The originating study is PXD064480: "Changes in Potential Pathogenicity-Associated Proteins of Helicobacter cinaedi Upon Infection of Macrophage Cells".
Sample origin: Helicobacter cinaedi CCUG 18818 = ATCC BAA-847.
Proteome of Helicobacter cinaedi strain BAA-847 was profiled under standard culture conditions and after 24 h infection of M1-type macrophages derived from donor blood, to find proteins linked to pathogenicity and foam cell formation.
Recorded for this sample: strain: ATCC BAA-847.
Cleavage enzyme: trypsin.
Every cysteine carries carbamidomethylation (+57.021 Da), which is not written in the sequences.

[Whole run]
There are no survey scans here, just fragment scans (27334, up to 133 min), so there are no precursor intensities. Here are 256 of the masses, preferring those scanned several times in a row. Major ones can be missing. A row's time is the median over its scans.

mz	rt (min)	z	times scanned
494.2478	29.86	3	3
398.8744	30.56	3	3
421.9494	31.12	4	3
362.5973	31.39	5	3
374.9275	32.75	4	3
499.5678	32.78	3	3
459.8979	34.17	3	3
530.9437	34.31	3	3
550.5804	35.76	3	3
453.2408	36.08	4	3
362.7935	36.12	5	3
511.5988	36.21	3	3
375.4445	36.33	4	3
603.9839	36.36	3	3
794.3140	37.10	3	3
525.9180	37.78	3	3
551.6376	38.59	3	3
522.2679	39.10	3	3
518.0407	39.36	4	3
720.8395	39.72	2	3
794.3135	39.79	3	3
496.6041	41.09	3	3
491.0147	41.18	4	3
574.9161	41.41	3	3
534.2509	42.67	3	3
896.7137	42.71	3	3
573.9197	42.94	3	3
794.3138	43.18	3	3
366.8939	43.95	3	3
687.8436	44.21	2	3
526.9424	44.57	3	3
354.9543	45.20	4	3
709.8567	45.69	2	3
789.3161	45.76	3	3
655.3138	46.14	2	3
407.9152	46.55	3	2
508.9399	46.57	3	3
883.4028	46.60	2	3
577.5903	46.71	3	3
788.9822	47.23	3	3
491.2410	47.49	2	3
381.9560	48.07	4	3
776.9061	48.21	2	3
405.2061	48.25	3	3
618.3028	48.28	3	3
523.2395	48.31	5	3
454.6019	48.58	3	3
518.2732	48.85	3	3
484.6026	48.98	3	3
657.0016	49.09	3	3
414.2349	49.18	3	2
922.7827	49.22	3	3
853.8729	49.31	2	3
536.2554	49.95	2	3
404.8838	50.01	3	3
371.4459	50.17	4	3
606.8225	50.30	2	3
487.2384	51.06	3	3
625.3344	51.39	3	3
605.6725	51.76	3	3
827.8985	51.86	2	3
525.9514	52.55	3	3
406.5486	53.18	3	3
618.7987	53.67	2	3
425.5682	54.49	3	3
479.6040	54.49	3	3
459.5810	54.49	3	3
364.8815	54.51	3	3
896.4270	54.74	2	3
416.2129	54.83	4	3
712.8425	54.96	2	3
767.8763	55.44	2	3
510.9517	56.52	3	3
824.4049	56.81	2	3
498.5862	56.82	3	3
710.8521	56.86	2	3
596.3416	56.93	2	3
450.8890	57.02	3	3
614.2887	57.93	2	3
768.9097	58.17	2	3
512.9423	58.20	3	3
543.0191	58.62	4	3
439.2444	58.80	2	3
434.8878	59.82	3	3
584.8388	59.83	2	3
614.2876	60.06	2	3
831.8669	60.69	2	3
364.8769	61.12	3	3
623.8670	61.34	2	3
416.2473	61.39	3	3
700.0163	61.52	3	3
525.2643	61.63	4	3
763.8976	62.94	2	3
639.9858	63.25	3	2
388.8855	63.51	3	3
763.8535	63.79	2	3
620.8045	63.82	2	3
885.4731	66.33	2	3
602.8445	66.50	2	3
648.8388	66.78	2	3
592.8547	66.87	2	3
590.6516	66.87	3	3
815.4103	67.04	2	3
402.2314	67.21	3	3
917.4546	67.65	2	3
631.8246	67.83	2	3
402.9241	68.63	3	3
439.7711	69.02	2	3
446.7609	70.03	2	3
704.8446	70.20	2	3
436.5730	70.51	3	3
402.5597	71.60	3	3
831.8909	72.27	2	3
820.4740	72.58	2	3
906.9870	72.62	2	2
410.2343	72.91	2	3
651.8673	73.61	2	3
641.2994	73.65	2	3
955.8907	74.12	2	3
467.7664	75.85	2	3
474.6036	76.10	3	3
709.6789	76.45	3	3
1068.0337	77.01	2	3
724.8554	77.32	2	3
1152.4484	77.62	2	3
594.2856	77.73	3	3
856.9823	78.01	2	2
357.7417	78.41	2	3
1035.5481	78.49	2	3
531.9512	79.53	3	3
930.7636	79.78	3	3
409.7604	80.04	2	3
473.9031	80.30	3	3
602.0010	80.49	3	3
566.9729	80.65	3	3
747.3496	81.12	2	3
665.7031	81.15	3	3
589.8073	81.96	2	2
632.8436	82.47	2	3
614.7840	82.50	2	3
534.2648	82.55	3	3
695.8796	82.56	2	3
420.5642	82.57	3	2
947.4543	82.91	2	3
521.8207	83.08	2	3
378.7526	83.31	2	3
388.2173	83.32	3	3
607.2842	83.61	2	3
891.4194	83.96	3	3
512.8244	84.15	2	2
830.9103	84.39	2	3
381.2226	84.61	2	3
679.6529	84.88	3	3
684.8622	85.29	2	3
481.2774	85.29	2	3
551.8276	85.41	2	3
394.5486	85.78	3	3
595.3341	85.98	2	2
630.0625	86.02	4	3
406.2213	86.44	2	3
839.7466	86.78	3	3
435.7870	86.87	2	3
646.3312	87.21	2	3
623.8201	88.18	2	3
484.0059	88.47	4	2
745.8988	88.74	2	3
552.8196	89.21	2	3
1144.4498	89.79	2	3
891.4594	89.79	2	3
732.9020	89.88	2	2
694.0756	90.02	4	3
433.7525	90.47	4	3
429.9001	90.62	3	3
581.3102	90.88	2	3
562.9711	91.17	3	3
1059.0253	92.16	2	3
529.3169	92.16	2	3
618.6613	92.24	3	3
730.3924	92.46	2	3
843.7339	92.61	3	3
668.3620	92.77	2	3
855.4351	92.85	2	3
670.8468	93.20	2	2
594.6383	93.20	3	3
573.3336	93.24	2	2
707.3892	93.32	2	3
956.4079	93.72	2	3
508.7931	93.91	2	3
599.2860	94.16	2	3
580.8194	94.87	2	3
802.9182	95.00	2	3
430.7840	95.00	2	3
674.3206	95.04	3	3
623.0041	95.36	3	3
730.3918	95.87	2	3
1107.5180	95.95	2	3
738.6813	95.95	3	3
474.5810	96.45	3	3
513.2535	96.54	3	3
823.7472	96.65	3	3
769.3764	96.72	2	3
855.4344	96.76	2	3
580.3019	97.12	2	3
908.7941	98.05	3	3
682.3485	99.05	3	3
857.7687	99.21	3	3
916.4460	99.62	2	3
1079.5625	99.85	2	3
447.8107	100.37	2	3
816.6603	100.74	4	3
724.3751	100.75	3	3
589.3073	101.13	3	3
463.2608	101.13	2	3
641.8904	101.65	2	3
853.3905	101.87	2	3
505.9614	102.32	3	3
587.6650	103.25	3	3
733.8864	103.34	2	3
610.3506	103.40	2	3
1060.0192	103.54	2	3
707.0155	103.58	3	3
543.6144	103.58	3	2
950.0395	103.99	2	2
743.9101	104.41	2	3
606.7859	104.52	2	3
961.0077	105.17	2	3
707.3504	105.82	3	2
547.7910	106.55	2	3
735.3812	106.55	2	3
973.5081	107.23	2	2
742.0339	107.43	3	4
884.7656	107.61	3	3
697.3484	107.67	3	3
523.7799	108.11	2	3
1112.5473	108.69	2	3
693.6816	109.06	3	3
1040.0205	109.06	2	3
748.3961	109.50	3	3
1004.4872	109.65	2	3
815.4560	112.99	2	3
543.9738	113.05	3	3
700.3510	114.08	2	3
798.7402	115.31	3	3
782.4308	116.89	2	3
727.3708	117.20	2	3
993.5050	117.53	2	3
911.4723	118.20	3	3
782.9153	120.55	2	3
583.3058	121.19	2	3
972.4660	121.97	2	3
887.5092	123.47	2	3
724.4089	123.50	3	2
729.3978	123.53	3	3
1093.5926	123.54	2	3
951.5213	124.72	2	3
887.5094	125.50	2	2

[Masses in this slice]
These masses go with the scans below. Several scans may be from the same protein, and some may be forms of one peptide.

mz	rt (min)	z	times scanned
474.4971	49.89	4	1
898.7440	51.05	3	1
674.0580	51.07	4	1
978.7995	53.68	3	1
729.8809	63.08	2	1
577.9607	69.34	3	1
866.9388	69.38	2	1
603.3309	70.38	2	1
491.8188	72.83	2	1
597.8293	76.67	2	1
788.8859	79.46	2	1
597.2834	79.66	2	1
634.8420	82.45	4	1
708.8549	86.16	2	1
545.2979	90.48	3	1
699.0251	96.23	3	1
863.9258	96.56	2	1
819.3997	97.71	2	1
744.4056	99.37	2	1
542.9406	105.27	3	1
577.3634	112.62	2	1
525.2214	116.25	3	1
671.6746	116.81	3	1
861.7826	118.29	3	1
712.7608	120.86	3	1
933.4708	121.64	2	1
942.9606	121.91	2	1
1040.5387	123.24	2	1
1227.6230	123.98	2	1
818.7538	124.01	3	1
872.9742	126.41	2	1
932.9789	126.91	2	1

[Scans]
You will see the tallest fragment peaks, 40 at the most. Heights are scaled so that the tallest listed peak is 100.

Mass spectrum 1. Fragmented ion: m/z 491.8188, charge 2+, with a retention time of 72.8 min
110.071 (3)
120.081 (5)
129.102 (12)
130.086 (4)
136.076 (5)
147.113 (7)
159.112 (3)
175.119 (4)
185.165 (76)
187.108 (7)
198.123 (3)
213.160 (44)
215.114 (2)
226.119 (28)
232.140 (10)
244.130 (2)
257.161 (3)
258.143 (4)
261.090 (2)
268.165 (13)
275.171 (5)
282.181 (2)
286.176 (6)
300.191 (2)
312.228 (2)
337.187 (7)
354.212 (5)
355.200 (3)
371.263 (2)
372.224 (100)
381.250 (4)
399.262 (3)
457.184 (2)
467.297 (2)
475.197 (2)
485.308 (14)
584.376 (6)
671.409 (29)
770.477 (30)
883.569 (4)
Annotation:
147.11	y1
275.17	y2
372.22	y3
485.31	y4
584.38	y5
671.41	y6
770.48	y7
883.57	y8
213.16	b2
312.23	b3
399.26	b4
129.10	y1-H2O
130.09	y1-NH3
257.16	y2-H2O
258.14	y2-NH3
354.21	y3-H2O
355.20	y3-NH3
467.30	y4-H2O
381.25	b4-H2O
185.17	a2
371.26	a4
159.11	int(VS-CO)
187.11	int(VS)
198.12	int(PQ-CO)
226.12	int(PQ)
268.17	int(VSV-H2O)
282.18	int(LVS-H2O)
286.18	int(VSV)
300.19	int(LVS)
Likeliest peptide: VLVSVLPQK (99%)
Protein: ABC transporter, substrate-binding protein (HCBAA847_0973, A0AAI8MMF7)

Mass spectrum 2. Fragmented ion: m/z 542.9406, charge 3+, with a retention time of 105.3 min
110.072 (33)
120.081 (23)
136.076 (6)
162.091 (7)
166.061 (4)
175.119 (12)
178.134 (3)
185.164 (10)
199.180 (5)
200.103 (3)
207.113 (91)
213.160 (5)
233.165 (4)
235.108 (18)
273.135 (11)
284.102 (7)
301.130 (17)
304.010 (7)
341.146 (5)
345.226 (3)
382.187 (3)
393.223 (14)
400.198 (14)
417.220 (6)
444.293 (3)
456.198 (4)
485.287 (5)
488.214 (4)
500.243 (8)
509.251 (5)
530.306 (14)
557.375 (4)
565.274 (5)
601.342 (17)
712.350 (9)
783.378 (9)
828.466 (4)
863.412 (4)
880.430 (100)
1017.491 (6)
Annotation:
175.12	y1
393.22	y3
565.27	y5
783.38	y7
880.43	y8
1017.49	y9
509.25	y9^2+
235.11	b2
863.41	y8-NH3
500.24	y9-H2O^2+
207.11	a2
185.16	int(LV-CO)
213.16	int(LV)
273.14	int(YH-CO)
301.13	int(YH)
400.20	int(VYH)
488.21	int(PAFGD)
110.07	immonium H
120.08	immonium F
136.08	immonium Y
Likeliest peptide: SFLVYHPAFGDFAR (99%)
Protein: ABC transporter, substrate-binding protein (HCBAA847_0973, A0AAI8MMF7)
Likely interfering peptide: ILAQFPENLALNQR (3+), giving y3 417.22, y4 530.31, y5 601.34, y7 828.47

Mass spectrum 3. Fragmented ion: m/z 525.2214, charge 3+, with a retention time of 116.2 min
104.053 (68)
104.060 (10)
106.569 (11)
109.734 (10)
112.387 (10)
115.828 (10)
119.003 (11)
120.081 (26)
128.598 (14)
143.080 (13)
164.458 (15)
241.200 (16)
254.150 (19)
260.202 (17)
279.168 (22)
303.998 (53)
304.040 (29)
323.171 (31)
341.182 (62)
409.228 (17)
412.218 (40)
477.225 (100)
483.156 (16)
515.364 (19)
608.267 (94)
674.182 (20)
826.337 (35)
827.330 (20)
Annotation:
477.23	y4
608.27	y5
826.34	y7
104.05	immonium M
Likeliest peptide: GGMQELMSMMGNMR at M+1 (60%); alternatively none of these (40%)
Protein: signal-recognition-particle GTPase (ffh, A0AAI8QFB6), if the peptide is right

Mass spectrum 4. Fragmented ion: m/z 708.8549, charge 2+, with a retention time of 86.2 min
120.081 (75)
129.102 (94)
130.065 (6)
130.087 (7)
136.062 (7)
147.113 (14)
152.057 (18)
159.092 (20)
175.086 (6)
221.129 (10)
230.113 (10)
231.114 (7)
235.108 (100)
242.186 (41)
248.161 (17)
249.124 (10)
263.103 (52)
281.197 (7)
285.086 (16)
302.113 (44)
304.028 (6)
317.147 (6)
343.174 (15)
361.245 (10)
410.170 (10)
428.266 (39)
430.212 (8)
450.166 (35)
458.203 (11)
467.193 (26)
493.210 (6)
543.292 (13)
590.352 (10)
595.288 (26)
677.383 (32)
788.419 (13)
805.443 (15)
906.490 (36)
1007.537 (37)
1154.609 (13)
Annotation:
147.11	y1
248.16	y2
361.25	y3
590.35	y5
677.38	y6
805.44	y7
906.49	y8
1007.54	y9
1154.61	y10
263.10	b2
410.17	b3
129.10	y1-H2O
130.09	y1-NH3
788.42	y7-NH3
493.21	b4-H2O
235.11	a2
221.13	int(FT-CO)
230.11	int(TQ)
231.11	int(FT-H2O)
249.12	int(FT)
317.15	int(TQS)
120.08	immonium F
Likeliest peptide: DFFTTQSTQLTK (99%)
Protein: ABC transporter, substrate-binding protein (HCBAA847_0973, A0AAI8MMF7)

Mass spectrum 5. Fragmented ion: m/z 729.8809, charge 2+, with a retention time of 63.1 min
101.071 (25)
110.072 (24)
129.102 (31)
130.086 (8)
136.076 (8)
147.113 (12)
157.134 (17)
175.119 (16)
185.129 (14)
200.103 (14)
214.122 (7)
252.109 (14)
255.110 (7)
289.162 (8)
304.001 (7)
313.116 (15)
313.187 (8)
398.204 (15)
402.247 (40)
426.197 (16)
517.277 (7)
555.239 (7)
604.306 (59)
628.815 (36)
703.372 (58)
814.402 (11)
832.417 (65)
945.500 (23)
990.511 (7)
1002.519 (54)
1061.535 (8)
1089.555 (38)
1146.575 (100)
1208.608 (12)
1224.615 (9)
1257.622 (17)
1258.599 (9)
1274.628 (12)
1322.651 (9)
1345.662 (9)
Annotation:
175.12	y1
289.16	y2
402.25	y3
517.28	y4
604.31	y5
703.37	y6
832.42	y7
945.50	y8
1002.52	y9
1089.56	y10
1146.58	y11
1274.63	y12
1345.66	y13
185.13	b2
313.19	b3
814.40	y7-H2O
628.82	y12-H2O^2+
157.13	a2
200.10	int(AQ)
101.07	immonium Q
Likeliest peptide: IAQGSGLEVSDINR (99%)
Protein: signal-recognition-particle GTPase (ffh, A0AAI8QFB6)

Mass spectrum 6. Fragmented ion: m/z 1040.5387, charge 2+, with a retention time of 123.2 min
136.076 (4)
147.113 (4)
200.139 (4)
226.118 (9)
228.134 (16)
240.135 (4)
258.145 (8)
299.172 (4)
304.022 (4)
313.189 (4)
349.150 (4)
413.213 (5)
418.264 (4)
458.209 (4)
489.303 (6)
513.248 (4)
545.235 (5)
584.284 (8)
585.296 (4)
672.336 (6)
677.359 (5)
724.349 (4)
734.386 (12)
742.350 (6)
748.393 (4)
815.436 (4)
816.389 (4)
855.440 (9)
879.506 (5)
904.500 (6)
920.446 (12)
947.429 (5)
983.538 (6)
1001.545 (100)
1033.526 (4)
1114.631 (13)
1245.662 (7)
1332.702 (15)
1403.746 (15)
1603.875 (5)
Annotation:
147.11	y1
418.26	y4
489.30	y5
677.36	y7
734.39	y8
904.50	y10
1001.55	y11
1114.63	y12
1245.66	y13
1332.70	y14
1403.75	y15
1603.88	y17
258.15	b3
983.54	y11-H2O
240.14	b3-H2O
458.21	b5-H2O
545.24	b6-H2O
816.39	b9-H2O
947.43	b10-H2O
228.13	int(GLG)
513.25	int(PGLGGM)
Likeliest peptide: LGSMSSIASMIPGLGGMASALK at M+1 (99%)
Protein: signal-recognition-particle GTPase (ffh, A0AAI8QFB6)

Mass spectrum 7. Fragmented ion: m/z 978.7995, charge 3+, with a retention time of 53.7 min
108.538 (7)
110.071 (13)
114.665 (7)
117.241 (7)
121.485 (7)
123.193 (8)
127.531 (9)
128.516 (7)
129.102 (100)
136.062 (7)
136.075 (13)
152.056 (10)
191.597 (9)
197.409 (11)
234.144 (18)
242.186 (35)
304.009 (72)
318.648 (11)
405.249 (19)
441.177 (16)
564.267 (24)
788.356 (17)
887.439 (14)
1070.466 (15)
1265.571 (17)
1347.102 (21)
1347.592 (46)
Annotation:
234.14	y2
564.27	y5
788.36	y7
1265.57	y23^2+
1347.10	y24^2+
242.19	b2
405.25	b3
129.10	y1-H2O
441.18	int(YYN)
110.07	immonium H
136.08	immonium Y
Likeliest peptide: LKYYNLSESHAHTLDSSSLSHSQDSK (60%); alternatively none of these (40%)
Protein: ABC transporter, substrate-binding protein (HCBAA847_0973, A0AAI8MMF7), if the peptide is right

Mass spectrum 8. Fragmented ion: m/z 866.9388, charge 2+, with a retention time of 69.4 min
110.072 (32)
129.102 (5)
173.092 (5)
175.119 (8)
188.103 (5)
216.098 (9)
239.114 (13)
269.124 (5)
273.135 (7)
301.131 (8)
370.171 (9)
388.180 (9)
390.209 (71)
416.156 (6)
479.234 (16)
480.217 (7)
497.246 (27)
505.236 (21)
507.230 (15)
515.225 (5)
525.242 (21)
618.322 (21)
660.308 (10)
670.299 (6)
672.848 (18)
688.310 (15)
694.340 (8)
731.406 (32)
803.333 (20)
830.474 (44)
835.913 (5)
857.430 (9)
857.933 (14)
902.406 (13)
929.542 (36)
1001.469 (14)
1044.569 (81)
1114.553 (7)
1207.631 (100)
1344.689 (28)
Annotation:
175.12	y1
390.21	y4
505.24	y5
618.32	y6
731.41	y7
830.47	y8
929.54	y9
1044.57	y10
1207.63	y11
1344.69	y12
672.85	y12^2+
173.09	b2
388.18	b4
525.24	b5
688.31	b6
803.33	b7
902.41	b8
1001.47	b9
1114.55	b10
269.12	b3-H2O
370.17	b4-H2O
507.23	b5-H2O
670.30	b6-H2O
497.25	a5
660.31	a6
857.43	p-H2O^2+
188.10	int(TN-CO)
216.10	int(TN)
239.11	int(TH)
273.14	int(HY-CO)
301.13	int(HY)
416.16	int(HYD)
515.23	int(HYDV)
110.07	immonium H
857.93	p-H2O^2+ isotope
Likeliest peptide: ATNTHYDVVIIDSAGR at M+1 (99%)
Protein: signal-recognition-particle GTPase (ffh, A0AAI8QFB6)

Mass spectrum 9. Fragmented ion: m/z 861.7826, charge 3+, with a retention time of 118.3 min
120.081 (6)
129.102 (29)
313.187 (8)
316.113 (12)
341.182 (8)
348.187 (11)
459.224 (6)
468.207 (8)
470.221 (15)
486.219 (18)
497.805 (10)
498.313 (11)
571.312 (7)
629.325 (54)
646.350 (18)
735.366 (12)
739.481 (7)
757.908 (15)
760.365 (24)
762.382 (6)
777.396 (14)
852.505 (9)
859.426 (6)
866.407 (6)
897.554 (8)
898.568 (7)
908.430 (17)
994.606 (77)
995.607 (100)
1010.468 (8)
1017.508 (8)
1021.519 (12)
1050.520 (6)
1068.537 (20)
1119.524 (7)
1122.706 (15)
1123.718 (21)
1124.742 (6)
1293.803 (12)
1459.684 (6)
Annotation:
348.19	y4
646.35	y7
777.40	y8
908.43	y9
1021.52	y10
757.91	y15^2+
1068.54	b10
129.10	y1-H2O
459.22	y5-NH3
571.31	y6-H2O
629.33	y7-NH3
760.37	y8-NH3
1050.52	b10-H2O
120.08	immonium F
Likeliest peptide: KSYGISFSPTPPSVILMMGLQGSGK at M+1 (90%)
Protein: signal-recognition-particle GTPase (ffh, A0AAI8QFB6)

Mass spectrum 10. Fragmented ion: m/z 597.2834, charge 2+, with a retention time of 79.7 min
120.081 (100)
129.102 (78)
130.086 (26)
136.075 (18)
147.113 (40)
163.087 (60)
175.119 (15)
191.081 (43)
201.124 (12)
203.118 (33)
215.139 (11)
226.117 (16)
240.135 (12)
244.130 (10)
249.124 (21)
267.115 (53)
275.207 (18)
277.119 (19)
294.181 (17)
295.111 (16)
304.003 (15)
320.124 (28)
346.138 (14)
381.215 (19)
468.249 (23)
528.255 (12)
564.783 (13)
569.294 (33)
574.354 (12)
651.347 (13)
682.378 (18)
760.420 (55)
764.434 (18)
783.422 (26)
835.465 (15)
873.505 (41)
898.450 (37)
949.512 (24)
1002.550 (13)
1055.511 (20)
Annotation:
147.11	y1
294.18	y2
381.22	y3
468.25	y4
569.29	y5
682.38	y6
783.42	y7
898.45	y8
295.11	b2
129.10	y1-H2O
130.09	y1-NH3
346.14	b3-CH4SO
267.12	a2
564.78	p-CH4SO^2+
120.08	immonium F
Likeliest peptide: M[Oxidation]FDTLTSSFK at M+1 (99%)
Protein: signal-recognition-particle GTPase (ffh, A0AAI8QFB6)

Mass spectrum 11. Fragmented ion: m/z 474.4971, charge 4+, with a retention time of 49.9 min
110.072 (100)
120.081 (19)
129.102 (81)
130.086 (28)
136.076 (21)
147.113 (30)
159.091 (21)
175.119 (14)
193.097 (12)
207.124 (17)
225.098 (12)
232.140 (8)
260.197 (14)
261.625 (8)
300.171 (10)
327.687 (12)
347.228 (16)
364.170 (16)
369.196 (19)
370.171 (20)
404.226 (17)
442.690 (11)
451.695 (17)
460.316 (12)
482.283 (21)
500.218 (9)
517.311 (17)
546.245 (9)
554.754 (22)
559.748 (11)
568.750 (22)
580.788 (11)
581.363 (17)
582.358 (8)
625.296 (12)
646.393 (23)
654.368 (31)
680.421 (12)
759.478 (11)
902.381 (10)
Annotation:
147.11	y1
260.20	y2
347.23	y3
460.32	y4
646.39	y5
759.48	y6
225.10	b2
902.38	b8
451.70	b8^2+
500.22	b9^2+
568.75	b10^2+
625.30	b11^2+
129.10	y1-H2O
130.09	y1-NH3
442.69	b8-H2O^2+
559.75	b10-H2O^2+
300.17	int(IW)
110.07	immonium H
159.09	immonium W
Likeliest peptide: HSSTHTHNPHIWLSLK (99%)
Protein: ABC transporter, substrate-binding protein (HCBAA847_0973, A0AAI8MMF7)

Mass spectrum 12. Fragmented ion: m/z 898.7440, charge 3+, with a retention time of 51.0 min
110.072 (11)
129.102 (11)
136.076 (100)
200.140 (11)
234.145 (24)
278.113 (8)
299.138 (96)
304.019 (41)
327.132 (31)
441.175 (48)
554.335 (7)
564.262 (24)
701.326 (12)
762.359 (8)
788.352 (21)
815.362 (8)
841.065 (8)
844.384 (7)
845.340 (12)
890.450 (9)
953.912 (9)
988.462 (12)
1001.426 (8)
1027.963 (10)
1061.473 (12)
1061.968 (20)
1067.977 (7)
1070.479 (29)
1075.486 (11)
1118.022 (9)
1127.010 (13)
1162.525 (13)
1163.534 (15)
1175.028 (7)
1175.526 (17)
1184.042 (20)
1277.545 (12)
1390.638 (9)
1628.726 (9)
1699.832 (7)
Annotation:
234.15	y2
564.26	y5
701.33	y6
788.35	y7
988.46	y9
1075.49	y10
1162.53	y11
1277.55	y12
1390.64	y13
1628.73	y15
1070.48	y20^2+
1127.01	y21^2+
1184.04	y22^2+
327.13	b2
441.18	b3
129.10	y1-H2O
953.91	y18-NH3^2+
1061.47	y20-H2O^2+
1061.97	y20-NH3^2+
1118.02	y21-H2O^2+
1175.03	y22-H2O^2+
1175.53	y22-NH3^2+
299.14	a2
278.11	int(YN)
110.07	immonium H
136.08	immonium Y
1163.53	y11 isotope
Likeliest peptide: YYNLSESHAHTLDSSSLSHSQDSK at M+1 (99%)
Protein: ABC transporter, substrate-binding protein (HCBAA847_0973, A0AAI8MMF7)

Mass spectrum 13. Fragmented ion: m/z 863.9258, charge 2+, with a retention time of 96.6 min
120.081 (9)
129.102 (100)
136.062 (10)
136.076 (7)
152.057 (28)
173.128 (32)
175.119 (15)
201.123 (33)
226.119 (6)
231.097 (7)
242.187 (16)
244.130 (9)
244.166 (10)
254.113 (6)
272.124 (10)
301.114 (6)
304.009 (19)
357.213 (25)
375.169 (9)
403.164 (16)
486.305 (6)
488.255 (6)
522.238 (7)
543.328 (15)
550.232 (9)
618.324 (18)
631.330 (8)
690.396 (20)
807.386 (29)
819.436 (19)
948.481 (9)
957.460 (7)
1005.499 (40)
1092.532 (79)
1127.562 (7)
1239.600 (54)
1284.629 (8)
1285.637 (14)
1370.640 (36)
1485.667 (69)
Annotation: none made
Likeliest peptide: no peptide assigned

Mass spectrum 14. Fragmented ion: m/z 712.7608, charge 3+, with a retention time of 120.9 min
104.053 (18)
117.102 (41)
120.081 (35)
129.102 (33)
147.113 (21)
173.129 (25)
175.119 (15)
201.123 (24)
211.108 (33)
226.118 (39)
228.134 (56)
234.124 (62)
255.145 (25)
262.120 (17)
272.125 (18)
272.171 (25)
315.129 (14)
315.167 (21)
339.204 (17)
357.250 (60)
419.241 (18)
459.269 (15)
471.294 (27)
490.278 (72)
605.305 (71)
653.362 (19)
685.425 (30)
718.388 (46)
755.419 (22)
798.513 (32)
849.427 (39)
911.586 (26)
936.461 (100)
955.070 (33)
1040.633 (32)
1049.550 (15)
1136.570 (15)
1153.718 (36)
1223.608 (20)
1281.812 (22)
Annotation:
147.11	y1
357.25	y3
471.29	y4
685.43	y6
798.51	y7
911.59	y8
1040.63	y9
1153.72	y10
1281.81	y11
955.07	y17^2+
228.13	b2
315.17	b3
129.10	y1-H2O
211.11	b2-NH3
315.13	int(ANE)
Likeliest peptide: VQSLANELKLEILTLNPLK (99%)
Protein: ABC transporter, substrate-binding protein (HCBAA847_0973, A0AAI8MMF7)
Likely interfering peptide: NFPQISNLSSISMIDAFPR (3+), giving y1 175.12, b2 262.12, y2 272.17, y3 419.24, y4 490.28, y5 605.31, y6 718.39, y7 849.43, y8 936.46, y9 1049.55, y10 1136.57, y11 1223.61

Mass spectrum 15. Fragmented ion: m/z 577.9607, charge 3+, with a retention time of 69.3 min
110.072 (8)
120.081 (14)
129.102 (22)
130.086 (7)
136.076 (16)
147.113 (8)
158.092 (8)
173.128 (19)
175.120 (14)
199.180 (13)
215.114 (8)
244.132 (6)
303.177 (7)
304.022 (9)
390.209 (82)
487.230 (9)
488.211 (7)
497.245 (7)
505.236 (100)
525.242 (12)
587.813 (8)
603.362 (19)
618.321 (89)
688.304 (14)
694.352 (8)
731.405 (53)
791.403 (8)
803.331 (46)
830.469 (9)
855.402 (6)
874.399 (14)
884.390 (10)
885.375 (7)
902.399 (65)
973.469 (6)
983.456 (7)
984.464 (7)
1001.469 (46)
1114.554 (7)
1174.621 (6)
Annotation:
175.12	y1
303.18	y3
390.21	y4
505.24	y5
618.32	y6
731.41	y7
830.47	y8
525.24	b5
688.30	b6
803.33	b7
902.40	b8
1001.47	b9
1114.55	b10
158.09	y1-NH3
215.11	y2-NH3
487.23	y5-H2O
488.21	y5-NH3
884.39	b8-H2O
885.38	b8-NH3
983.46	b9-H2O
497.25	a5
874.40	a8
973.47	a9
110.07	immonium H
136.08	immonium Y
984.46	b9-H2O isotope
Likeliest peptide: ATNTHYDVVIIDSAGR (99%)
Protein: signal-recognition-particle GTPase (ffh, A0AAI8QFB6)

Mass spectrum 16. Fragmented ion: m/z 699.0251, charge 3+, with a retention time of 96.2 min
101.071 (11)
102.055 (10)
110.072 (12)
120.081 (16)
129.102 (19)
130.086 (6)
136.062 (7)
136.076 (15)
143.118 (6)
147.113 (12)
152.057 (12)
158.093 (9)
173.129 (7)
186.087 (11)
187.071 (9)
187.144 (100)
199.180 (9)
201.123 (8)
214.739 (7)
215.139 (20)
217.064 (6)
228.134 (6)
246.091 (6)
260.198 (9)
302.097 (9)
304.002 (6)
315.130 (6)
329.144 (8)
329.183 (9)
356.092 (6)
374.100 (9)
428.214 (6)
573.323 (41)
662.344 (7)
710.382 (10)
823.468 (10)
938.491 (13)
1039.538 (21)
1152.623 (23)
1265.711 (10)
Annotation:
147.11	y1
260.20	y2
573.32	y5
710.38	y6
823.47	y7
938.49	y8
1039.54	y9
1152.62	y10
1265.71	y11
215.14	b2
329.18	b3
129.10	y1-H2O
130.09	y1-NH3
187.14	a2
158.09	int(NA-CO)
186.09	int(NA)
187.07	int(GE)
228.13	int(IN)
315.13	int(NAE)
428.21	int(INAE)
102.06	immonium E
110.07	immonium H
Likeliest peptide: TINAENGEILTDLHPSELK at M+1 (90%)
Protein: P-type Zn(2+) transporter (HCBAA847_0396, A0AAI8ML83)

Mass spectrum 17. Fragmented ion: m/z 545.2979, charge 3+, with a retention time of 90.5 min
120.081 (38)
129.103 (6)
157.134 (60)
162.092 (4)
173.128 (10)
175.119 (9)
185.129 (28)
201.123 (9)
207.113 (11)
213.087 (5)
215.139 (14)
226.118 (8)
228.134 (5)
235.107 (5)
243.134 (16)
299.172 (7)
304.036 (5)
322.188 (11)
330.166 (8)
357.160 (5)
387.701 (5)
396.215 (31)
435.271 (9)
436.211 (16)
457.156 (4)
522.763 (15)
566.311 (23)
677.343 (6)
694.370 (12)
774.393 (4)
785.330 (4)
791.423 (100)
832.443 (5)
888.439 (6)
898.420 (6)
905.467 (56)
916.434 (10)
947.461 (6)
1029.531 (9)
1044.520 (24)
Annotation: none made
Likeliest peptide: no reliable match

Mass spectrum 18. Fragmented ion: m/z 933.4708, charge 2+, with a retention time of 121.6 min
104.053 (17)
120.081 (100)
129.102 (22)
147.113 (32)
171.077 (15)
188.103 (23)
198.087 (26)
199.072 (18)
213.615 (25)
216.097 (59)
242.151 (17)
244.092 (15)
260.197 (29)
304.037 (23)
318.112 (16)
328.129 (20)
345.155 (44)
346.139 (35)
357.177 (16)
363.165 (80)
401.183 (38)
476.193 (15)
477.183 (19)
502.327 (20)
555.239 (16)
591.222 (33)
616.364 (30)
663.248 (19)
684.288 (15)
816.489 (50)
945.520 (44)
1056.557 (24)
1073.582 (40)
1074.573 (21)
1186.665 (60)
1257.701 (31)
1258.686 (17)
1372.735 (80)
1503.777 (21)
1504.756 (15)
Annotation:
147.11	y1
260.20	y2
502.33	y4
616.36	y5
816.49	y7
945.52	y8
1073.58	y9
1186.67	y10
1257.70	y11
1372.74	y12
1503.78	y13
216.10	b2
363.17	b3
129.10	y1-H2O
1056.56	y9-NH3
198.09	b2-H2O
199.07	b2-NH3
345.16	b3-H2O
346.14	b3-NH3
476.19	b4-H2O
477.18	b4-NH3
591.22	b5-H2O
663.25	b6-NH3
188.10	a2
242.15	int(LQ)
244.09	int(NE)
318.11	int(MN[Deamidated]A)
357.18	int(LNE)
104.05	immonium M
120.08	immonium F
Likeliest peptide: QSFMN[Deamidated]ALQESLNEILK (90%)
Protein: signal-recognition-particle GTPase (ffh, A0AAI8QFB6)

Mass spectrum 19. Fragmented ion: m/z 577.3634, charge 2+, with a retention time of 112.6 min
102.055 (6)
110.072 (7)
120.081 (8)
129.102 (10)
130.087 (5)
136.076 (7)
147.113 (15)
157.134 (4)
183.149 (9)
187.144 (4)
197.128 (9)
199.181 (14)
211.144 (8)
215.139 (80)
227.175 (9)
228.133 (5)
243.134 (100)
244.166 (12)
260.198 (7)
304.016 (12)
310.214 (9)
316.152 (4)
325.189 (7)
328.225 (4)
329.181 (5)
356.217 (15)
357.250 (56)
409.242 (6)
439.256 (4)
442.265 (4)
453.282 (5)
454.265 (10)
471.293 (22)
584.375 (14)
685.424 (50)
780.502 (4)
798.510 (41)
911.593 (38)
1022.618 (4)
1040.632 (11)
Against scan 14, this peptide measures about 982.55 Da lighter. The peaks in common include scan 14's y1, y3, y4, y6, y7, y8 and y9.
Annotation:
147.11	y1
260.20	y2
357.25	y3
471.29	y4
584.38	y5
685.42	y6
798.51	y7
911.59	y8
1040.63	y9
243.13	b2
356.22	b3
129.10	y1-H2O
130.09	y1-NH3
453.28	y4-H2O
454.27	y4-NH3
780.50	y7-H2O
1022.62	y9-H2O
215.14	a2
328.23	a3
183.15	int(PL-CO)
199.18	int(IL-CO)
211.14	int(PL)
227.18	int(IL)
228.13	int(LN)
325.19	int(LNP)
329.18	int(TLN)
442.27	int(LTLN)
102.06	immonium E
Likeliest peptide: LEILTLNPLK (99%)
Protein: ABC transporter, substrate-binding protein (HCBAA847_0973, A0AAI8MMF7)

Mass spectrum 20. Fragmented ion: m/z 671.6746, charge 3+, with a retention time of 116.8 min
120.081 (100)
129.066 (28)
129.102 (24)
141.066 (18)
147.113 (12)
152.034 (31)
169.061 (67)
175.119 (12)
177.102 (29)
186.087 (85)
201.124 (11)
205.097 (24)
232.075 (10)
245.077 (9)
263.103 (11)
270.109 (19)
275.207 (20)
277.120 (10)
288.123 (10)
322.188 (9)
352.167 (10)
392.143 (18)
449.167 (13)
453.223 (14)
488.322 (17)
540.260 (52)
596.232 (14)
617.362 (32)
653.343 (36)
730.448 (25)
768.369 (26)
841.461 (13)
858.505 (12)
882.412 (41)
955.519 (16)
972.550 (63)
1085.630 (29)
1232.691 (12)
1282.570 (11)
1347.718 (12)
Annotation:
147.11	y1
275.21	y2
488.32	y4
617.36	y5
730.45	y6
858.51	y7
972.55	y8
1085.63	y9
1232.69	y10
1347.72	y11
186.09	b2
129.10	y1-H2O
955.52	y8-NH3
169.06	b2-NH3
177.10	int(FG-CO)
205.10	int(FG)
245.08	int(ED)
263.10	int(DF)
277.12	int(FE)
352.17	int(FGF)
392.14	int(FED)
449.17	int(GFED)
120.08	immonium F
Likeliest peptide: GQFGFEDFINQIENVKK (99%)
Protein: signal-recognition-particle GTPase (ffh, A0AAI8QFB6)

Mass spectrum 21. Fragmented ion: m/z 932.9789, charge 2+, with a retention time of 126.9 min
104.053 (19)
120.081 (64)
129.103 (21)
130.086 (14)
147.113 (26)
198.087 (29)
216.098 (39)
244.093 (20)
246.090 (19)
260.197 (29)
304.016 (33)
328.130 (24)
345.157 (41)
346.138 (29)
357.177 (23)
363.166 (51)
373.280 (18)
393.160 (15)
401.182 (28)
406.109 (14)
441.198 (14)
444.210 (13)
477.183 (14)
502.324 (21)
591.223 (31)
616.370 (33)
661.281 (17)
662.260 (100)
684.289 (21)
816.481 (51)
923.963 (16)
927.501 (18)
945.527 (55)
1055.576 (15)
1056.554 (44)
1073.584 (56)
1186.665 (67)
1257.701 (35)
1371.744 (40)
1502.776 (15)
Relative to scan 18, this peptide measures about 0.98 Da lighter. Recurring here: that scan's y2, y4, y5, y7, y8, y9, y10 and y11. Moved by the same mass: that scan's y12 to 1371.74, y13 to 1502.78.
Annotation:
147.11	y1
260.20	y2
373.28	y3
502.32	y4
616.37	y5
816.48	y7
945.53	y8
1073.58	y9
1186.67	y10
1257.70	y11
1371.74	y12
1502.78	y13
216.10	b2
363.17	b3
129.10	y1-H2O
130.09	y1-NH3
1055.58	y9-H2O
1056.55	y9-NH3
198.09	b2-H2O
345.16	b3-H2O
346.14	b3-NH3
477.18	b4-NH3
591.22	b5-NH3
661.28	b6-H2O
662.26	b6-NH3
923.96	p-H2O^2+
244.09	int(NE)
246.09	int(MN)
357.18	int(LNE)
393.16	int(FMN)
444.21	int(ESLN)
104.05	immonium M
120.08	immonium F
Likeliest peptide: QSFMNALQESLNEILK (99%)
Protein: signal-recognition-particle GTPase (ffh, A0AAI8QFB6)

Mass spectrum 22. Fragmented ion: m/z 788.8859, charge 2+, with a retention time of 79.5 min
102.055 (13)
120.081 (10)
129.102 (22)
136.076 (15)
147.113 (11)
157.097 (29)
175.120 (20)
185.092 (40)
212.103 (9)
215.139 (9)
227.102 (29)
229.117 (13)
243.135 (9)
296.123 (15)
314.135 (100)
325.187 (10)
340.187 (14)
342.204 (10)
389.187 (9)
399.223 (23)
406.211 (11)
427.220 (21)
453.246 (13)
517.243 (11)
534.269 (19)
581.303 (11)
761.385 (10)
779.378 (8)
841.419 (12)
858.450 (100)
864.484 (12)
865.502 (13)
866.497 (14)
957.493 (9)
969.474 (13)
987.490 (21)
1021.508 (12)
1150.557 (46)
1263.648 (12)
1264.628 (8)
Annotation:
147.11	y1
406.21	y3
534.27	y4
858.45	y7
987.49	y8
1150.56	y9
1263.65	y10
185.09	b2
314.14	b3
427.22	b4
129.10	y1-H2O
389.19	y3-NH3
517.24	y4-NH3
841.42	y7-NH3
969.47	y8-H2O
296.12	b3-H2O
157.10	a2
399.22	a4
212.10	int(PN)
215.14	int(EI-CO)
227.10	int(PE)
243.14	int(EI)
325.19	int(PNI)
340.19	int(PEI)
453.25	int(PNIQ)
581.30	int(PNIQQ)
102.06	immonium E
136.08	immonium Y
Likeliest peptide: SPEIYEPNIQQMK (99%)
Protein: ABC transporter, substrate-binding protein (HCBAA847_0973, A0AAI8MMF7)

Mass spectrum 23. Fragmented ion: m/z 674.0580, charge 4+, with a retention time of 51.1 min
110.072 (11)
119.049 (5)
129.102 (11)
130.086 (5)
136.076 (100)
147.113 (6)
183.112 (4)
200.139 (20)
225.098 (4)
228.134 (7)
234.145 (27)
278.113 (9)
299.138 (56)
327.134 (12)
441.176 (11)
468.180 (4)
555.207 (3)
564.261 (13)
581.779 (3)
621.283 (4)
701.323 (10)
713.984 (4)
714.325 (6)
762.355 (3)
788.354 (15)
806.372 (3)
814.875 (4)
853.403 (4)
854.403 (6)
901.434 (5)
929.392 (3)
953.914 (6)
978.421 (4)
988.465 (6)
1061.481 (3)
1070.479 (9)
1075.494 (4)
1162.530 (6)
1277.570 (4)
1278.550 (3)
Annotation:
147.11	y1
234.15	y2
564.26	y5
701.32	y6
788.35	y7
901.43	y8
988.47	y9
1075.49	y10
1162.53	y11
581.78	y11^2+
1277.57	y12
814.88	y15^2+
1070.48	y20^2+
713.98	y20^3+
327.13	b2
441.18	b3
129.10	y1-H2O
130.09	y1-NH3
806.37	y15-NH3^2+
953.91	y18-NH3^2+
1061.48	y20-H2O^2+
299.14	a2
200.14	int(NL-CO)
225.10	int(SH)
228.13	int(NL)
278.11	int(YN)
468.18	int(HSQD)
110.07	immonium H
136.08	immonium Y
714.33	y20^3+ isotope
Likeliest peptide: YYNLSESHAHTLDSSSLSHSQDSK (99%)
Protein: ABC transporter, substrate-binding protein (HCBAA847_0973, A0AAI8MMF7)

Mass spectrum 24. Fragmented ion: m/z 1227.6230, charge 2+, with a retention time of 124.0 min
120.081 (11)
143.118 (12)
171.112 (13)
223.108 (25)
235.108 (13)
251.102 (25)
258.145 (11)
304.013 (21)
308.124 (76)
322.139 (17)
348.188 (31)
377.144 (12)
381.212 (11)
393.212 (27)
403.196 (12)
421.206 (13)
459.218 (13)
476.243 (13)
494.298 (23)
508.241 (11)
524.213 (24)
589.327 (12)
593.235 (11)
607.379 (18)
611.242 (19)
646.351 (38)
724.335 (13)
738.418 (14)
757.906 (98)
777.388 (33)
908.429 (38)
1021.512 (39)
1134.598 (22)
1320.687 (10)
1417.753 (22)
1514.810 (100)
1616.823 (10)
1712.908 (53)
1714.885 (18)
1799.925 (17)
Annotation:
348.19	y4
476.24	y5
589.33	y6
646.35	y7
777.39	y8
908.43	y9
1021.51	y10
1134.60	y11
1320.69	y13
1417.75	y14
1514.81	y15
757.91	y15^2+
1712.91	y17
1799.93	y18
251.10	b2
308.12	b3
421.21	b4
508.24	b5
459.22	y5-NH3
403.20	b4-H2O
724.34	b7-H2O
223.11	a2
393.21	a4
143.12	int(GI-CO)
171.11	int(GI)
235.11	int(SF)
258.15	int(GIS)
322.14	int(SFS)
381.21	int(PPSV)
494.30	int(PPSVI)
607.38	int(PPSVIL)
120.08	immonium F
Likeliest peptide: SYGISFSPTPPSVILMMGLQGSGK (99%)
Protein: signal-recognition-particle GTPase (ffh, A0AAI8QFB6)

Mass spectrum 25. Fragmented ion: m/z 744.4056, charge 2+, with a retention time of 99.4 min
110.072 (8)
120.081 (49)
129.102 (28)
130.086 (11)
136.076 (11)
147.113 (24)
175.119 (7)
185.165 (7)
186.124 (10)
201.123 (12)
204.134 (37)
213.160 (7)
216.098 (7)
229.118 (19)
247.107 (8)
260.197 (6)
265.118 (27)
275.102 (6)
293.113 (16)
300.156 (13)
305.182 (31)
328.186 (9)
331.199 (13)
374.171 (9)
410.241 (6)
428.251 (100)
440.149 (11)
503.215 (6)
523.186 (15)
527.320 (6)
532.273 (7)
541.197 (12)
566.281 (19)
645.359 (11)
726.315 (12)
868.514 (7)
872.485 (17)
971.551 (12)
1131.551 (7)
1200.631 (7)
Annotation:
147.11	y1
331.20	y3
428.25	y4
527.32	y5
868.51	y8
293.11	b2
129.10	y1-H2O
130.09	y1-NH3
410.24	y4-H2O
275.10	b2-H2O
374.17	b3-H2O
503.22	b4-H2O
265.12	a2
328.19	int(VEV)
136.08	immonium Y
Likeliest peptide: EYVEVEVLVPPSK (99%)
Protein: ABC transporter, substrate-binding protein (HCBAA847_0973, A0AAI8MMF7)

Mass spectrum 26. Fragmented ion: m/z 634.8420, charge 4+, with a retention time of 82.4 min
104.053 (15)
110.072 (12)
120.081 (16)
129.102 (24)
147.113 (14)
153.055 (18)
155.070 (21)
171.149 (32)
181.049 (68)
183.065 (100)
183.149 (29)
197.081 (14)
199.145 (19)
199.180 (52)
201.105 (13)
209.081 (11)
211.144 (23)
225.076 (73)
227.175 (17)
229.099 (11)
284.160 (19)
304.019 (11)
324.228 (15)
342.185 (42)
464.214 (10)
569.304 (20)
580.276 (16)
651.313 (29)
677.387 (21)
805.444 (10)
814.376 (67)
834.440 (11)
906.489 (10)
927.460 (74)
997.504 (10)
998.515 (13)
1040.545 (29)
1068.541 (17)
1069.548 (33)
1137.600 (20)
Annotation:
147.11	y1
677.39	y6
805.44	y7
906.49	y8
227.18	b2
129.10	y1-H2O
199.18	a2
110.07	immonium H
120.08	immonium F
Likeliest peptide: ILSTLQPTHKDFFTTQSTQLTK at M+1 (60%); alternatively none of these (40%)
Protein: ABC transporter, substrate-binding protein (HCBAA847_0973, A0AAI8MMF7), if the peptide is right

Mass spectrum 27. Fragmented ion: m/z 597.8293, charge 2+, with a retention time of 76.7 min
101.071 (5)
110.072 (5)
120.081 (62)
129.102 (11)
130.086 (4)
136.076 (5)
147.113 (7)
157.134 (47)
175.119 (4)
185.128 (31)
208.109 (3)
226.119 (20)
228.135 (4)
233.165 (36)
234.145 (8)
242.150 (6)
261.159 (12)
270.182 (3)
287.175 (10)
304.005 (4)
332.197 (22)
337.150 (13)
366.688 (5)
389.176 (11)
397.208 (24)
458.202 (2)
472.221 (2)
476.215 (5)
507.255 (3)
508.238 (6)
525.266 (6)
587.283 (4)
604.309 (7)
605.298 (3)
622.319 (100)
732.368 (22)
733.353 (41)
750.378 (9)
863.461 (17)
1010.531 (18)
Annotation:
147.11	y1
234.15	y2
397.21	y3
525.27	y4
622.32	y5
750.38	y6
863.46	y7
1010.53	y8
185.13	b2
332.20	b3
129.10	y1-H2O
130.09	y1-NH3
507.26	y4-H2O
508.24	y4-NH3
604.31	y5-H2O
605.30	y5-NH3
732.37	y6-H2O
733.35	y6-NH3
366.69	y6-H2O^2+
157.13	a2
226.12	int(QP)
233.17	int(LF-CO)
242.15	int(IQ)
261.16	int(LF)
476.22	int(PQYS)
101.07	immonium Q
120.08	immonium F
136.08	immonium Y
Likeliest peptide: ALFIQPQYSK (99%)
Protein: ABC transporter, substrate-binding protein (HCBAA847_0973, A0AAI8MMF7)

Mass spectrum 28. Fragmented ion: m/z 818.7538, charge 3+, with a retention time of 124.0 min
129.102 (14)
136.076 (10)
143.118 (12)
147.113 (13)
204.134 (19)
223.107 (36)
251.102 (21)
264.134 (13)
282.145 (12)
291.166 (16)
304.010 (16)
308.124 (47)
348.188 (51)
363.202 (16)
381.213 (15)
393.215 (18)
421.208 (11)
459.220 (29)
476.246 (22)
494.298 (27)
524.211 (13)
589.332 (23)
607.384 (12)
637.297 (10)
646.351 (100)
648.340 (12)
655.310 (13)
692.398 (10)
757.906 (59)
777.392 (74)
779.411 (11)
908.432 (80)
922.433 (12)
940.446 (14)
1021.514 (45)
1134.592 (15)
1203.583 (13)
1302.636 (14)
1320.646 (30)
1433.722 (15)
Same neutral mass as scan 24, at another charge and at about the same time. Recurring here: scan 24's y5, y6, y7, y8, y9, y10, y11 and y15^2+.
Annotation:
147.11	y1
204.13	y2
291.17	y3
348.19	y4
476.25	y5
589.33	y6
646.35	y7
777.39	y8
908.43	y9
1021.51	y10
1134.59	y11
757.91	y15^2+
251.10	b2
308.12	b3
421.21	b4
655.31	b6
940.45	b9
1320.65	b13
1433.72	b14
129.10	y1-H2O
459.22	y5-NH3
637.30	b6-H2O
922.43	b9-H2O
1302.64	b13-H2O
223.11	a2
393.22	a4
264.13	int(PPS-H2O)
282.15	int(PPS)
381.21	int(PPSV)
494.30	int(PPSVI)
607.38	int(PPSVIL)
136.08	immonium Y
Likeliest peptide: SYGISFSPTPPSVILMMGLQGSGK (99%)
Protein: signal-recognition-particle GTPase (ffh, A0AAI8QFB6)

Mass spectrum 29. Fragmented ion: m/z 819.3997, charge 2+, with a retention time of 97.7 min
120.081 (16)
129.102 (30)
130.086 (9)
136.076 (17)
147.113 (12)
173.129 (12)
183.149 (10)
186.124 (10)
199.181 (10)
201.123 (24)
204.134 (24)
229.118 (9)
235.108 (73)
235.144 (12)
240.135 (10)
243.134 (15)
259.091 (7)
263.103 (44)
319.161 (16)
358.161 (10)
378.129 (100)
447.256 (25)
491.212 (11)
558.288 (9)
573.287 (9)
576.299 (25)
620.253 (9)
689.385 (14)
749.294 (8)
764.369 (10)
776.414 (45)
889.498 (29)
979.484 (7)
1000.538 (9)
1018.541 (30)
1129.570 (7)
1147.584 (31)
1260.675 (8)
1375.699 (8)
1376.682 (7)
Annotation:
147.11	y1
204.13	y2
319.16	y3
447.26	y4
576.30	y5
689.39	y6
776.41	y7
889.50	y8
1018.54	y9
1147.58	y10
1260.68	y11
1375.70	y12
263.10	b2
378.13	b3
491.21	b4
620.25	b5
749.29	b6
129.10	y1-H2O
130.09	y1-NH3
186.12	y2-H2O
558.29	y5-H2O
1000.54	y9-H2O
1129.57	y10-H2O
235.11	a2
173.13	int(LS-CO)
201.12	int(LS)
229.12	int(DL)
243.13	int(LE)
259.09	int(EE)
358.16	int(DLE)
120.08	immonium F
Likeliest peptide: DFDLEELSIEKDGK (99%)
Protein: ABC transporter, substrate-binding protein (HCBAA847_0973, A0AAI8MMF7)

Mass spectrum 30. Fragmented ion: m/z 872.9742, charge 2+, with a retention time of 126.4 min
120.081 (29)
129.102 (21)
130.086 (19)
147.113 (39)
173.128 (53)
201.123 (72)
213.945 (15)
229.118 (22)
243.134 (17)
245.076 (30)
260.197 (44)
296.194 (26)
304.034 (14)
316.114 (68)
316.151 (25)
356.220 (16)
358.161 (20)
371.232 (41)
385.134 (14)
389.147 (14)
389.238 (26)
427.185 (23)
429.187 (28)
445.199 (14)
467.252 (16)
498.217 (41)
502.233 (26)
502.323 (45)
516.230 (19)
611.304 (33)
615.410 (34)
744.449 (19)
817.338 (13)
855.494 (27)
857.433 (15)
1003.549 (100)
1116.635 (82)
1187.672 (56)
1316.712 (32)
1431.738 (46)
Annotation:
147.11	y1
260.20	y2
389.24	y3
502.32	y4
615.41	y5
744.45	y6
1003.55	y8
1116.64	y9
1187.67	y10
1316.71	y11
1431.74	y12
201.12	b2
129.10	y1-H2O
130.09	y1-NH3
371.23	y3-H2O
296.19	b3-H2O
611.30	b6-H2O
173.13	a2
229.12	int(ID)
243.13	int(EL)
245.08	int(DE)
316.11	int(DEA)
316.15	int(SID)
356.22	int(ELL)
358.16	int(IDE)
389.15	int(MQE)
502.23	int(LMQE)
Likeliest peptide: LSIDEALMQELLEIK (99%)
Protein: signal-recognition-particle GTPase (ffh, A0AAI8QFB6)

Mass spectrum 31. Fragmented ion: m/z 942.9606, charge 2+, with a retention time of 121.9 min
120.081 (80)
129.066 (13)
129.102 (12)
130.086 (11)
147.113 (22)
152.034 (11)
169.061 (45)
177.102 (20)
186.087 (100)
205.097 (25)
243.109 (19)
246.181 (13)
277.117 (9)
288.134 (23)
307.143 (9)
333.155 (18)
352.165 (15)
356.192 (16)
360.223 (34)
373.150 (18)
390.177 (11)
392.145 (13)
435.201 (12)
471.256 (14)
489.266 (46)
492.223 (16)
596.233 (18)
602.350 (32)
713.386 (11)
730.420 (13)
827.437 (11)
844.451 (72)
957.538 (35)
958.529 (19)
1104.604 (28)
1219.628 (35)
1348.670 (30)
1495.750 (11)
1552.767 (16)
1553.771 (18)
Compared with scan 20, the neutral mass is about 128.10 Da lighter. Recurring here: that scan's b2 and y1. Moved by the same mass: scan 20's y4 to 360.22 (y3 here), y5 to 489.27 (y4 here), y6 to 602.35 (y5 here), y8 to 844.45 (y7 here), y9 to 957.54 (y8 here).
Annotation:
147.11	y1
246.18	y2
360.22	y3
489.27	y4
602.35	y5
844.45	y7
957.54	y8
1104.60	y9
1219.63	y10
1348.67	y11
1495.75	y12
1552.77	y13
186.09	b2
333.16	b3
390.18	b4
129.10	y1-H2O
130.09	y1-NH3
471.26	y4-H2O
713.39	y6-NH3
169.06	b2-NH3
373.15	b4-NH3
177.10	int(FG-CO)
205.10	int(FG)
243.11	int(NQ)
277.12	int(FE)
352.17	int(FGF)
356.19	int(INQ)
392.15	int(FED)
120.08	immonium F
1553.77	y13 isotope
Likeliest peptide: GQFGFEDFINQIENVK (99%)
Protein: signal-recognition-particle GTPase (ffh, A0AAI8QFB6)

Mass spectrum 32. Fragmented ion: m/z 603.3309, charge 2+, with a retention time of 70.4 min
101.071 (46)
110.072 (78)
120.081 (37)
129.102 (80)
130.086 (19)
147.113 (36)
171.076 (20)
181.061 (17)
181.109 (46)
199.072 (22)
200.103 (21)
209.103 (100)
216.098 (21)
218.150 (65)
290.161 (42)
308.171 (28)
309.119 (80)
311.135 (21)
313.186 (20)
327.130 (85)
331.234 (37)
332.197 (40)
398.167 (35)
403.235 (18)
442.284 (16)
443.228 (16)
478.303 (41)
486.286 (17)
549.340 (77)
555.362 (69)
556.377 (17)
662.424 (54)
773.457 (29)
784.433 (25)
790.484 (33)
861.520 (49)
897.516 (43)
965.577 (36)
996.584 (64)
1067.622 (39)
Annotation:
147.11	y1
218.15	y2
331.23	y3
478.30	y4
549.34	y5
662.42	y6
790.48	y7
861.52	y8
129.10	y1-H2O
130.09	y1-NH3
773.46	y7-NH3
199.07	b2-H2O
327.13	b3-H2O
398.17	b4-H2O
313.19	int(AQI)
332.20	int(IAF)
403.24	int(AFIA)
101.07	immonium Q
120.08	immonium F
Likeliest peptide: ESQAQIAFIAK (99%)
Protein: ABC transporter, substrate-binding protein (HCBAA847_0973, A0AAI8MMF7)

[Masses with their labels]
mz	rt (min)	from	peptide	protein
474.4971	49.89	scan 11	HSSTHTHNPHIWLSLK	ABC transporter, substrate-binding protein (A0AAI8MMF7)
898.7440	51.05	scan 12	YYNLSESHAHTLDSSSLSHSQDSK at M+1	ABC transporter, substrate-binding protein (A0AAI8MMF7)
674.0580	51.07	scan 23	YYNLSESHAHTLDSSSLSHSQDSK	ABC transporter, substrate-binding protein (A0AAI8MMF7)
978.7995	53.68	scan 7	LKYYNLSESHAHTLDSSSLSHSQDSK (uncertain)	ABC transporter, substrate-binding protein (A0AAI8MMF7), if the peptide is right
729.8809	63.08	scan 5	IAQGSGLEVSDINR	ffh
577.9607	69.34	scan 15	ATNTHYDVVIIDSAGR	ffh
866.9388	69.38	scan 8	ATNTHYDVVIIDSAGR at M+1	ffh
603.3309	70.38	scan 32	ESQAQIAFIAK	ABC transporter, substrate-binding protein (A0AAI8MMF7)
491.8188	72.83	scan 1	VLVSVLPQK	ABC transporter, substrate-binding protein (A0AAI8MMF7)
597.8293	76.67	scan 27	ALFIQPQYSK	ABC transporter, substrate-binding protein (A0AAI8MMF7)
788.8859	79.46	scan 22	SPEIYEPNIQQMK	ABC transporter, substrate-binding protein (A0AAI8MMF7)
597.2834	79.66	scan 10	M[Oxidation]FDTLTSSFK at M+1	ffh
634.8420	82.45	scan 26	ILSTLQPTHKDFFTTQSTQLTK at M+1 (uncertain)	ABC transporter, substrate-binding protein (A0AAI8MMF7), if the peptide is right
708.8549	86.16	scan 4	DFFTTQSTQLTK	ABC transporter, substrate-binding protein (A0AAI8MMF7)
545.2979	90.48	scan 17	no label	-
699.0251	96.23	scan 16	TINAENGEILTDLHPSELK at M+1	P-type Zn(2+) transporter (A0AAI8ML83)
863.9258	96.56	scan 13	no label	-
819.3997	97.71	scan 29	DFDLEELSIEKDGK	ABC transporter, substrate-binding protein (A0AAI8MMF7)
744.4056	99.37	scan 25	EYVEVEVLVPPSK	ABC transporter, substrate-binding protein (A0AAI8MMF7)
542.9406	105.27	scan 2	SFLVYHPAFGDFAR	ABC transporter, substrate-binding protein (A0AAI8MMF7)
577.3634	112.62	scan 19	LEILTLNPLK	ABC transporter, substrate-binding protein (A0AAI8MMF7)
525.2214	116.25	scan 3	GGMQELMSMMGNMR at M+1 (uncertain)	ffh, if the peptide is right
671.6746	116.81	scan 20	GQFGFEDFINQIENVKK	ffh
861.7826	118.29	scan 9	KSYGISFSPTPPSVILMMGLQGSGK at M+1	ffh
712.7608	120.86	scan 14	VQSLANELKLEILTLNPLK	ABC transporter, substrate-binding protein (A0AAI8MMF7)
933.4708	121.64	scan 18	QSFMN[Deamidated]ALQESLNEILK	ffh
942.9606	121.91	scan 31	GQFGFEDFINQIENVK	ffh
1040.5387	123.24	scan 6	LGSMSSIASMIPGLGGMASALK at M+1	ffh
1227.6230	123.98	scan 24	SYGISFSPTPPSVILMMGLQGSGK	ffh
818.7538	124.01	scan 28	SYGISFSPTPPSVILMMGLQGSGK	ffh
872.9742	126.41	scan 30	LSIDEALMQELLEIK	ffh
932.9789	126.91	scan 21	QSFMNALQESLNEILK	ffh

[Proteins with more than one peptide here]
- Scans 1, 2, 4, 11, 12, 14, 19, 22, 23, 25, 27, 29 and 32: 12 peptides of ABC transporter, substrate-binding protein (HCBAA847_0973, A0AAI8MMF7). These scans cover residues 22-30, 39-64, 96-146, 157-168, 188-215, 236-245 and 248-266 of its 305 residues. Scans 7 and 26 may belong here too.
- Scans 5, 6, 8, 9, 10, 15, 18, 20, 21, 24, 28, 30 and 31: 10 peptides of signal-recognition-particle GTPase (ffh, A0AAI8QFB6). These scans cover residues 1-10, 65-80, 83-107, 175-205, 322-360 and 399-412 of its 447 residues. Scan 3 may belong here too.